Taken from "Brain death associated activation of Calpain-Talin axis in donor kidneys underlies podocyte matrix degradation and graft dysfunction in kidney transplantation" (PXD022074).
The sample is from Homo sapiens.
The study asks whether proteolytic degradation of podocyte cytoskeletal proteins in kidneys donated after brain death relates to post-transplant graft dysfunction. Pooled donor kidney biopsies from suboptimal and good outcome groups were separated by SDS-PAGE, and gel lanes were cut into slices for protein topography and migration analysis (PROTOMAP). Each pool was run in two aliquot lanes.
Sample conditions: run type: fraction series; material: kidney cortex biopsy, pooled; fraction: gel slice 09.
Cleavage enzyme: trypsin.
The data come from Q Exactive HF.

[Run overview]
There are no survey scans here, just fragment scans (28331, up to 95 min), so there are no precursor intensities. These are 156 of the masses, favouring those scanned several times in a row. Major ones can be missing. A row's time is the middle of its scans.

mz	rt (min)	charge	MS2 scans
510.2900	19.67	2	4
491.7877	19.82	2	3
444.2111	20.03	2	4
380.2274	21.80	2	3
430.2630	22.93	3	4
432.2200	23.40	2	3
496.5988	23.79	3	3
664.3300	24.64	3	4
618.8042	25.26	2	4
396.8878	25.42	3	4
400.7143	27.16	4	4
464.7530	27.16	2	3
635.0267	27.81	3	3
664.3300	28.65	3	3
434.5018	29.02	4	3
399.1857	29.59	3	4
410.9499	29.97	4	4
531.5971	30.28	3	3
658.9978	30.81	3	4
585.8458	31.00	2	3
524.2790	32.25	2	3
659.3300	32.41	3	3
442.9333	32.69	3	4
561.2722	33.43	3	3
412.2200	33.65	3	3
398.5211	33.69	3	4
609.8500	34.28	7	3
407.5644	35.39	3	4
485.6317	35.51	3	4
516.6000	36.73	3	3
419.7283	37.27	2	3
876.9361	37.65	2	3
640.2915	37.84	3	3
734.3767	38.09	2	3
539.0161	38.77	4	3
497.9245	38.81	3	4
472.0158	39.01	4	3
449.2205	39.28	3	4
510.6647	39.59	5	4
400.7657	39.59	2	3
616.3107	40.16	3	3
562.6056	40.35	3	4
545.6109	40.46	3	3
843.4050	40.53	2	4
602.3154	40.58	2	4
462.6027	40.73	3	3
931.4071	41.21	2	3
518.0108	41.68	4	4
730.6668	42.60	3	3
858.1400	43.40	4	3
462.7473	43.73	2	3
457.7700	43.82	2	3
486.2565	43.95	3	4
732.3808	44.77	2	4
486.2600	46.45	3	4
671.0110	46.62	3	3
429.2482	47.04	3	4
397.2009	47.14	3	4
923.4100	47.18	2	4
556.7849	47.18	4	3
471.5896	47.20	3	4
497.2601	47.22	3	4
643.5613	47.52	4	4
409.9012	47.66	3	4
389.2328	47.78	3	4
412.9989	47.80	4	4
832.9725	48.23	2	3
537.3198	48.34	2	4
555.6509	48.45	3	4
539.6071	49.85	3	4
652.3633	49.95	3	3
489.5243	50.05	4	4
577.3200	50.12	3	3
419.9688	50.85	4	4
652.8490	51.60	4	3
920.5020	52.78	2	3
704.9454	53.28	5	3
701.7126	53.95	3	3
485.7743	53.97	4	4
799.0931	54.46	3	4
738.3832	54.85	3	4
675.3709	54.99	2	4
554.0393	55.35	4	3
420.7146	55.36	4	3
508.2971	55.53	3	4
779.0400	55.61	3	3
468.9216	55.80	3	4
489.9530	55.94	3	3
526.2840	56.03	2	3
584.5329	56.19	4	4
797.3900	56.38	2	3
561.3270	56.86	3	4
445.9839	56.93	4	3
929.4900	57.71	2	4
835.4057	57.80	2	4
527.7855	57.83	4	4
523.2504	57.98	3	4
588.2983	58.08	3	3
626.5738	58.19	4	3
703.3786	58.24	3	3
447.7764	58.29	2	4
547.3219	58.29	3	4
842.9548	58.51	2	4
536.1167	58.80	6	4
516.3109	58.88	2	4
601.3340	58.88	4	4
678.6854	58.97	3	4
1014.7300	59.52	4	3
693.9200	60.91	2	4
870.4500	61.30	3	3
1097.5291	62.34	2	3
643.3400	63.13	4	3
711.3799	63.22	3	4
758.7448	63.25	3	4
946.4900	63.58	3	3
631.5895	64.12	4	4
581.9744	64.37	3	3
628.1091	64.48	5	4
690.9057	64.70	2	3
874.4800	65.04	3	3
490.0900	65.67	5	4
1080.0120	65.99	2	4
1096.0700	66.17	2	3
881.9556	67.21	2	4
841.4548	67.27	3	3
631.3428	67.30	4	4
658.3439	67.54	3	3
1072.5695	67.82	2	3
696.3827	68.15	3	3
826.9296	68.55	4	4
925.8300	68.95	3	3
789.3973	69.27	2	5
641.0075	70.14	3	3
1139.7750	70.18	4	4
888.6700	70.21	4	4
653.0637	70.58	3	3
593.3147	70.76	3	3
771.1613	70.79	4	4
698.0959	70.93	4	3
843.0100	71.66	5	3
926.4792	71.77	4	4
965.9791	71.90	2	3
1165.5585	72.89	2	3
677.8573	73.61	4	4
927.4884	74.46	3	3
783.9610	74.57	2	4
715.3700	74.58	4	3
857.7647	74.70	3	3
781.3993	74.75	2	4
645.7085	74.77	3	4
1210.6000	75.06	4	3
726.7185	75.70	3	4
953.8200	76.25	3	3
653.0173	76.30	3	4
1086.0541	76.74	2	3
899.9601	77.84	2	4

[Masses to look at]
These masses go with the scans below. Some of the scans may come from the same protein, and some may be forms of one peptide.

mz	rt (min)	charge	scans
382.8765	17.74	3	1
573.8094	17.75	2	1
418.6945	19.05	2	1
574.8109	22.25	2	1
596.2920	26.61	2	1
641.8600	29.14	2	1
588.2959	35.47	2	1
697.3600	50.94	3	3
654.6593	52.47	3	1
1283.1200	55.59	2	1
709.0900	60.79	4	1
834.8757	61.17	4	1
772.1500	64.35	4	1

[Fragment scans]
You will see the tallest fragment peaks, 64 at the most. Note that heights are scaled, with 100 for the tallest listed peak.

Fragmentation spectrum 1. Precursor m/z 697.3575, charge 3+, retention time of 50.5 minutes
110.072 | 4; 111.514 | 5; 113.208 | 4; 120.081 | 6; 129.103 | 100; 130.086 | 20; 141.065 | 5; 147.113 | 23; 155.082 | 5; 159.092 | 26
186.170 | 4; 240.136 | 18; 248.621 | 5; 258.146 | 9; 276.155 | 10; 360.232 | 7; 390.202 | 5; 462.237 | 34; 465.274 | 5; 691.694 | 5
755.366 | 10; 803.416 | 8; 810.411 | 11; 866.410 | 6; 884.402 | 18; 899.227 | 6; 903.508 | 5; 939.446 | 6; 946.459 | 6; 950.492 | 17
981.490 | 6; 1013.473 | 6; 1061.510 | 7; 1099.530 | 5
Hits:
1) KAGGTGPGEEKQFLEVWEK (0.90)
Protein: Acylamino-acid-releasing enzyme (APEH, P13798)
Marked peaks: 120.081 is b3-H2O(2+), 129.103 is y1-H2O, 130.086 is y1-NH3, 147.113 is y1, 155.082 is internal-GP, 159.092 is imm. W, 240.136 is b3-NH3, 258.146 is y2-H2O, 276.155 is y2, 390.202 is internal-FLE, 462.237 is y3, 691.694 is prec-NH3(3+), 755.366 is b9, 803.416 is y6, 866.410 is b10-H2O, 884.402 is b10, 950.492 is y7, 981.490 is y18(2+), 1061.510 is y8-NH3

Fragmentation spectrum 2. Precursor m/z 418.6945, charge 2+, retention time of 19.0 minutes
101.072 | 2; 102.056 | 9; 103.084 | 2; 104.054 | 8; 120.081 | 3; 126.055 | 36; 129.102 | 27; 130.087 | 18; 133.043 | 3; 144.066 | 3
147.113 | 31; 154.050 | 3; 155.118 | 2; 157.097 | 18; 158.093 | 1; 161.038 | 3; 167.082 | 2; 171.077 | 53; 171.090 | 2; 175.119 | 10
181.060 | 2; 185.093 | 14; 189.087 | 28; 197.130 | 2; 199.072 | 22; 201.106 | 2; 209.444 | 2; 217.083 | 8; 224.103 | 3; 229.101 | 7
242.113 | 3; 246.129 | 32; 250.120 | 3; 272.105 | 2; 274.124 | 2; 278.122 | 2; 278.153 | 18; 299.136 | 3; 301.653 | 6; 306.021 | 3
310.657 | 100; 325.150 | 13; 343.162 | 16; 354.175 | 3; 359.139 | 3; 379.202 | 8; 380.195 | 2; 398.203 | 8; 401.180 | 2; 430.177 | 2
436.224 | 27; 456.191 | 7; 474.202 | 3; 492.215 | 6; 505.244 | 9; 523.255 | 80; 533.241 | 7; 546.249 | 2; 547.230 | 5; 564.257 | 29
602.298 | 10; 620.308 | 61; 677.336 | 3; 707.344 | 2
Hits:
1) ESPSGTMK (0.99)
Protein: Acylamino-acid-releasing enzyme (APEH, P13798)
Marked peaks: 102.056 is a1, 104.054 is imm. M, 129.102 is y1-H2O, 130.087 is y1-NH3, 147.113 is y1, 157.097 is internal-SP-CO, 167.082 is internal-SP-H2O, 185.093 is internal-SP, 189.087 is a2, 199.072 is b2-H2O, 217.083 is b2, 224.103 is internal-PSG-H2O, 242.113 is internal-PSG, 278.153 is y2, 301.653 is y6-H2O(2+), 310.657 is y6(2+), 343.162 is internal-PSGT, 354.175 is y7(2+), 379.202 is y3, 436.224 is y4, 474.202 is internal-PSGTM, 505.244 is y5-H2O, 523.255 is y5, 602.298 is y6-H2O, 620.308 is y6, 707.344 is y7

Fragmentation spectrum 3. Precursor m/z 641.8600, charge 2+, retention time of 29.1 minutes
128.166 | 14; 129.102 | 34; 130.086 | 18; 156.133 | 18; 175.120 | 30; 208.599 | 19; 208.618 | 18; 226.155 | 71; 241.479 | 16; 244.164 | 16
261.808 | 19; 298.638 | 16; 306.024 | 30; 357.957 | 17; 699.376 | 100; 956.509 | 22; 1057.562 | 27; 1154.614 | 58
Hits:
1) KPTGSLPSPSGVR (0.90)
Protein: Echinoderm microtubule-associated protein-like 1 (EML1, O00423)
Marked peaks: 175.120 is y1, 226.155 is b2, 699.376 is y7, 956.509 is y10, 1057.562 is y11, 1154.614 is y12

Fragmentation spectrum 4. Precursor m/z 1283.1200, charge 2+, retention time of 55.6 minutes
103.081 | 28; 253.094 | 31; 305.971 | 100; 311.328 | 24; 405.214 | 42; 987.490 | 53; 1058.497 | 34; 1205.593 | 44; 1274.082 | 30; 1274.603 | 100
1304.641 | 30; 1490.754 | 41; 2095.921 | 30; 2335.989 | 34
Hits:
1) QYLVFHDGDSVVFAGPAGNSVETR (0.60)
Protein: Acylamino-acid-releasing enzyme (APEH, P13798), if the peptide is right
Marked peaks: 253.094 is internal-HD, 405.214 is b3, 987.490 is y10, 1205.593 is y12, 1274.603 is prec-NH3(2+), 1304.641 is y13, 1490.754 is y15

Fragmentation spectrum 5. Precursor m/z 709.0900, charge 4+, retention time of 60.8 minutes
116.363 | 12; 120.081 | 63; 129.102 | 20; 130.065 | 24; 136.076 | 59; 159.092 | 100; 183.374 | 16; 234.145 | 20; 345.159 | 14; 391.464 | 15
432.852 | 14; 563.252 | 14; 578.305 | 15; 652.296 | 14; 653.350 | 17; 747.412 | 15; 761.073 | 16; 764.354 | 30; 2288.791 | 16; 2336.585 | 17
Hits:
1) KPDQAIKGDQFVFYEDWGENMVSK selected as M+2 (0.55)
Protein: Acylamino-acid-releasing enzyme (APEH, P13798), if the peptide is right
Marked peaks: 120.081 is imm. F, 129.102 is y1-H2O, 136.076 is imm. Y, 159.092 is imm. W, 234.145 is y2, 345.159 is internal-NMV, 578.305 is y5, 653.350 is b6, 764.354 is y7

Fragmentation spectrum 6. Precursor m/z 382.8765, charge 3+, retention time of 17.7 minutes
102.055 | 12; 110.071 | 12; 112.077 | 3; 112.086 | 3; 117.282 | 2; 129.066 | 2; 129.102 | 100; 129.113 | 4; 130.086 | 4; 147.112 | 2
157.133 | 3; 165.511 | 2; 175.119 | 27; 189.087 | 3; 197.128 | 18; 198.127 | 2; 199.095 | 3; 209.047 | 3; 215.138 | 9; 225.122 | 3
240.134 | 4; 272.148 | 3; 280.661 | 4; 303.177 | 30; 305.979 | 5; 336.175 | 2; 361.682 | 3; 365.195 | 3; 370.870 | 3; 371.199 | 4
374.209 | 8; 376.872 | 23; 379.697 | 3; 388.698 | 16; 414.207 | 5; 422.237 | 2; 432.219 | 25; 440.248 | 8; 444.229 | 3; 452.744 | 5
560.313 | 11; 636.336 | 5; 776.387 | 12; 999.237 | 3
Hits:
1) ELKSEKEQR (0.99)
Protein: RUN and FYVE domain-containing protein 1 (RUFY1, Q96T51) (or a close relative)
Marked peaks: 102.055 is a1, 112.086 is imm. R-NH3, 129.113 is imm. R, 175.119 is y1, 215.138 is a2, 225.122 is b2-H2O, 272.148 is y4-NH3(2+), 280.661 is y4(2+), 303.177 is y2, 336.175 is y5-H2O(2+), 376.872 is prec-H2O(3+), 379.697 is y6-H2O(2+), 388.698 is y6(2+), 414.207 is y3-H2O, 432.219 is y3, 440.248 is b4-H2O, 444.229 is y7-NH3(2+), 452.744 is y7(2+), 560.313 is y4, 776.387 is y6

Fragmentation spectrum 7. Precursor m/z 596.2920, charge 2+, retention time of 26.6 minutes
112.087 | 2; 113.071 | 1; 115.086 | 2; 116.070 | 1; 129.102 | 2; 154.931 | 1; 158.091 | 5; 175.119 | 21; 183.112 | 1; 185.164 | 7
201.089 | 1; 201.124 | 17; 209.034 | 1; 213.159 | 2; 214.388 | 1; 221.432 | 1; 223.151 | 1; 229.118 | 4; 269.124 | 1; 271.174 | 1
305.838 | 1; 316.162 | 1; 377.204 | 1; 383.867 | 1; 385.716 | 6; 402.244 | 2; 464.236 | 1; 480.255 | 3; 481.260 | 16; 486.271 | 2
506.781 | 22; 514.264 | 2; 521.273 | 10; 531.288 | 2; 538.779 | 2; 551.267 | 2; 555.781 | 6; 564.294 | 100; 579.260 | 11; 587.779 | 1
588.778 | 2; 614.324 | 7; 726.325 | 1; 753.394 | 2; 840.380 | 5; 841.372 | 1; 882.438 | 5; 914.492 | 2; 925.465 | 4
Hits:
1) DLERM(+15.99)ENIR (0.99)
Protein: Acylamino-acid-releasing enzyme (APEH, P13798)
Marked peaks: 112.087 is imm. R-NH3, 158.091 is y1-NH3, 175.119 is y1, 201.124 is a2, 229.118 is b2, 271.174 is y2-NH3, 402.244 is y3, 486.271 is a4, 506.781 is y8-CH4SO(2+), 514.264 is b4, 531.288 is y4, 538.779 is y8(2+), 564.294 is prec-CH4SO(2+), 587.779 is prec-NH3(2+), 614.324 is y5-CH4SO, 840.380 is b7-CH4SO

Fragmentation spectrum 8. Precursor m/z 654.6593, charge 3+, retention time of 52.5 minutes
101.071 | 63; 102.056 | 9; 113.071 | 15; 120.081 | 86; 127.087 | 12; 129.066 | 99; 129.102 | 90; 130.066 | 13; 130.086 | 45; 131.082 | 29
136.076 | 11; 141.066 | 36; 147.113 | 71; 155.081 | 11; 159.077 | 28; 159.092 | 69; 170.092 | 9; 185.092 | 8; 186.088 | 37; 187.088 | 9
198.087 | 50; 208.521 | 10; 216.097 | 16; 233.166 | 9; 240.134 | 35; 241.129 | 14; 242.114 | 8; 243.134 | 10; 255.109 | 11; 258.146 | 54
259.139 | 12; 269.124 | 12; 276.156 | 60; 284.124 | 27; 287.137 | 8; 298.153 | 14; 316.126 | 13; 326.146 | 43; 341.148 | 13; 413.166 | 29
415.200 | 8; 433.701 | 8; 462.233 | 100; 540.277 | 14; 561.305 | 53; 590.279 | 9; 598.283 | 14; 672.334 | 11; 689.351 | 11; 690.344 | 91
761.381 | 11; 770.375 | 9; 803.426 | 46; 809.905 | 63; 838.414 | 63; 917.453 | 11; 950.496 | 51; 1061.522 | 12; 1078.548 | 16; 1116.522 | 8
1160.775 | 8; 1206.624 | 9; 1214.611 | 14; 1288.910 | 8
Against scan 1, the neutral mass is about 128.09 Da lighter. Shared peaks include scan 1's y1, y2, y3, y6 and y7. Shifted by that mass, divided by the ion's charge: scan 1's y18(2+) to 917.453 (y16(2+) here).
Hits:
1) AGGTGPGEEKQFLEVWEK (0.99)
Protein: Acylamino-acid-releasing enzyme (APEH, P13798)
Marked peaks: 101.071 is a2, 102.056 is imm. E, 120.081 is imm. F, 127.087 is internal-GP-CO, 129.066 is b2, 129.102 is y1-H2O, 130.066 is y2-NH3(2+), 130.086 is y1-NH3, 131.082 is internal-GT-CO, 141.066 is internal-GT-H2O, 147.113 is y1, 155.081 is internal-GP, 159.077 is internal-GT, 159.092 is imm. W, 186.088 is b3, 198.087 is internal-GGT-H2O, 216.097 is internal-GGT, 243.134 is internal-LE, 258.146 is y2-H2O, 259.139 is a4, 269.124 is b4-H2O, 276.156 is y2, 284.124 is internal-PGE, 287.137 is b4, 316.126 is internal-WE, 326.146 is b5-H2O, 413.166 is internal-PGEE, 415.200 is internal-EVW, 433.701 is b10-H2O(2+), 462.233 is y3, 561.305 is y4, 672.334 is y5-H2O, 690.344 is y5, 761.381 is y12(2+), 803.426 is y6, 809.905 is y13(2+), 838.414 is y14(2+), 917.453 is y16(2+), 950.496 is y7, 1061.522 is y8-NH3, 1078.548 is y8

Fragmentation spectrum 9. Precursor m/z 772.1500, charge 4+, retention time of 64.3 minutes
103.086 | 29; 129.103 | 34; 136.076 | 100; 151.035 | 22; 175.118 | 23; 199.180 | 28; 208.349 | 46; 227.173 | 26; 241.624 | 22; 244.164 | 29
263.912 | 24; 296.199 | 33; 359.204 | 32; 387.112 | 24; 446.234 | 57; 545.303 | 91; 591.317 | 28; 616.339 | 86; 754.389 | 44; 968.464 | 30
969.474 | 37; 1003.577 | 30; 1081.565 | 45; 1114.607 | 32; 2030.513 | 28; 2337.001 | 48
Hits:
1) RSALYYVDLIGGKC(+57.02)ELLSDDSLAVSSPR selected as M+1 (0.90)
Protein: Acylamino-acid-releasing enzyme (APEH, P13798)
Marked peaks: 136.076 is imm. Y, 175.118 is y1, 199.180 is internal-LI-CO, 227.173 is internal-LI, 359.204 is y3, 446.234 is y4, 545.303 is y5, 591.317 is b5, 616.339 is y6, 754.389 is b6, 1081.565 is b9

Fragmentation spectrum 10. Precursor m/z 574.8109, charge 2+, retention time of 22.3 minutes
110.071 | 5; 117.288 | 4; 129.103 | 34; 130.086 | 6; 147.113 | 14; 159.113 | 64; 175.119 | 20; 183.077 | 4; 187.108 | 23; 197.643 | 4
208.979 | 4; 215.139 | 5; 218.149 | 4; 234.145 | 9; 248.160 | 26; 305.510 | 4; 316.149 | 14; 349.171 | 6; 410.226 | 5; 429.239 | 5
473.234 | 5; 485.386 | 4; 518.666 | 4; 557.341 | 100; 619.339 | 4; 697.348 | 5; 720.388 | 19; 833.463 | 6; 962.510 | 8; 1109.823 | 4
Hits:
1) SVEITKQDTK (0.99)
Protein: RUN and FYVE domain-containing protein 1 (RUFY1, Q96T51)
Marked peaks: 129.103 is y1-H2O, 130.086 is y1-NH3, 147.113 is y1, 159.113 is a2, 187.108 is b2, 215.139 is internal-IT, 248.160 is y2, 316.149 is b3, 429.239 is b4, 473.234 is y4-H2O, 619.339 is y5, 720.388 is y6, 833.463 is y7, 962.510 is y8

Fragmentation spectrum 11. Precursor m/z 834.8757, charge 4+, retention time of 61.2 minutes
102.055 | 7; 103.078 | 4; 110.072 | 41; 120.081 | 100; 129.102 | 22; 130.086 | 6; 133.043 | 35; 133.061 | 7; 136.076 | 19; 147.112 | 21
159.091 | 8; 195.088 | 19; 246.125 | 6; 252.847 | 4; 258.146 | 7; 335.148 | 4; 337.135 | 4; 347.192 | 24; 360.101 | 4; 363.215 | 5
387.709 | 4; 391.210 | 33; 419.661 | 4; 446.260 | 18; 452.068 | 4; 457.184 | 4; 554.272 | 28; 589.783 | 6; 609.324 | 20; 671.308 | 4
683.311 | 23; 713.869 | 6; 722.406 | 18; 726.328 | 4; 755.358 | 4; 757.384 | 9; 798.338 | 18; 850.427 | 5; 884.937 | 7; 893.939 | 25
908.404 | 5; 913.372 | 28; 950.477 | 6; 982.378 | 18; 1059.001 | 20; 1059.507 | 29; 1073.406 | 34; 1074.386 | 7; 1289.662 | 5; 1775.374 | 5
Hits:
1) HGPVYEDDC(+57.02)FGC(+57.02)LSWSHSETHLLYVAEK (0.99)
Protein: Acylamino-acid-releasing enzyme (APEH, P13798)
Marked peaks: 102.055 is imm. E, 110.072 is imm. H, 120.081 is imm. F, 129.102 is y1-H2O, 130.086 is y1-NH3, 133.043 is imm. C(cam), 136.076 is imm. Y, 147.112 is y1, 159.091 is imm. W, 195.088 is b2, 258.146 is y2-H2O, 347.192 is y3, 360.101 is internal-EDD, 363.215 is a4, 391.210 is b4, 446.260 is y4, 457.184 is b8(2+), 554.272 is b5, 609.324 is y5, 683.311 is b6, 713.869 is y12(2+), 722.406 is y6, 755.358 is y19(3+), 757.384 is y13(2+), 798.338 is b7, 850.427 is y14(2+), 884.937 is y15-H2O(2+), 893.939 is y15(2+), 913.372 is b8, 950.477 is y16(2+), 1059.001 is y18(2+), 1059.507 is y18(2+) iso1, 1073.406 is b9, 1289.662 is y11

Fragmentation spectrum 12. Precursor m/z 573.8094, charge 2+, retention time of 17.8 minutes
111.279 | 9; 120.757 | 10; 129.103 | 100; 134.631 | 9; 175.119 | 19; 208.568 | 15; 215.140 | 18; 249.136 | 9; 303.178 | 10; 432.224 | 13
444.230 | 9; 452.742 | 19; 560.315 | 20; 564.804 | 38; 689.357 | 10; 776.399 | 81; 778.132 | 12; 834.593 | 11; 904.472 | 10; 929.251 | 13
The same neutral mass as scan 6, in a different charge state and at about the same time. Recurring here: that scan's y1, y2, y3, y4, y6 and y7(2+).
Hits:
1) ELKSEKEQR (0.99)
Protein: RUN and FYVE domain-containing protein 1 (RUFY1, Q96T51) (or a close relative)
Marked peaks: 175.119 is y1, 215.140 is a2, 303.178 is y2, 432.224 is y3, 444.230 is y7-NH3(2+), 452.742 is y7(2+), 560.315 is y4, 564.804 is prec-H2O(2+), 689.357 is y5, 776.399 is y6, 904.472 is y7

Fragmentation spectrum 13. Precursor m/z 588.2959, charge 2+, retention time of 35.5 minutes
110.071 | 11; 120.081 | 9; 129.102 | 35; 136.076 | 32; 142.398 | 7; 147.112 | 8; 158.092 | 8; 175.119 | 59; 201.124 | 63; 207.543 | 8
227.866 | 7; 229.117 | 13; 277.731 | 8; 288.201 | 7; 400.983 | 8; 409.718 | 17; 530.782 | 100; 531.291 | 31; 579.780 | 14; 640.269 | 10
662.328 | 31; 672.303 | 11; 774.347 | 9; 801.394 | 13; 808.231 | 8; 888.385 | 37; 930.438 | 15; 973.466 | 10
Compared with scan 7, the neutral mass is about 15.99 Da lighter. The peaks in common include that scan's b2, y1 and y4. Shifted by that mass, divided by the ion's charge: scan 7's y8(2+) to 530.782.
Hits:
1) DLERMENIR (0.99)
Protein: Acylamino-acid-releasing enzyme (APEH, P13798)
Marked peaks: 158.092 is y1-NH3, 175.119 is y1, 201.124 is a2, 229.117 is b2, 288.201 is y2, 409.718 is y6(2+), 530.782 is y8(2+), 531.291 is y4, 579.780 is prec-NH3(2+), 662.328 is y5, 774.347 is b6, 801.394 is y6-NH3, 888.385 is b7, 930.438 is y7-NH3

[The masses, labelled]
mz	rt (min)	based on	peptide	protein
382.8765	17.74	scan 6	ELKSEKEQR	RUFY1 (or a close relative)
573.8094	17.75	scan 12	ELKSEKEQR	RUFY1 (or a close relative)
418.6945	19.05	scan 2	ESPSGTMK	APEH
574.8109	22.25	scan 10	SVEITKQDTK	RUFY1
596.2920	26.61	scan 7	DLERM(+15.99)ENIR	APEH
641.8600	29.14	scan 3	KPTGSLPSPSGVR	EML1
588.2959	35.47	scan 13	DLERMENIR	APEH
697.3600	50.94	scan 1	KAGGTGPGEEKQFLEVWEK	APEH
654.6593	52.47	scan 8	AGGTGPGEEKQFLEVWEK	APEH
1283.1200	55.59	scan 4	QYLVFHDGDSVVFAGPAGNSVETR (uncertain)	APEH, if the peptide is right
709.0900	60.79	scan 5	KPDQAIKGDQFVFYEDWGENMVSK selected as M+2 (uncertain)	APEH, if the peptide is right
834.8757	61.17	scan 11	HGPVYEDDC(+57.02)FGC(+57.02)LSWSHSETHLLYVAEK	APEH
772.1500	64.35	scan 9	RSALYYVDLIGGKC(+57.02)ELLSDDSLAVSSPR selected as M+1	APEH

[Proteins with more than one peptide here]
- Scans 1, 2, 7, 8, 9, 11 and 13: 6 peptides of Acylamino-acid-releasing enzyme (APEH, P13798). These scans cover residues 54-62, 96-103, 108-126, 141-168 and 279-306 of its 732 residues. Scans 4 and 5 may belong here too.
- Scans 6, 10 and 12: 2 peptides of RUN and FYVE domain-containing protein 1 (RUFY1, Q96T51). These scans cover residues 374-383 and 550-558 of its 708 residues. 1 of the peptides could also come from a close relative.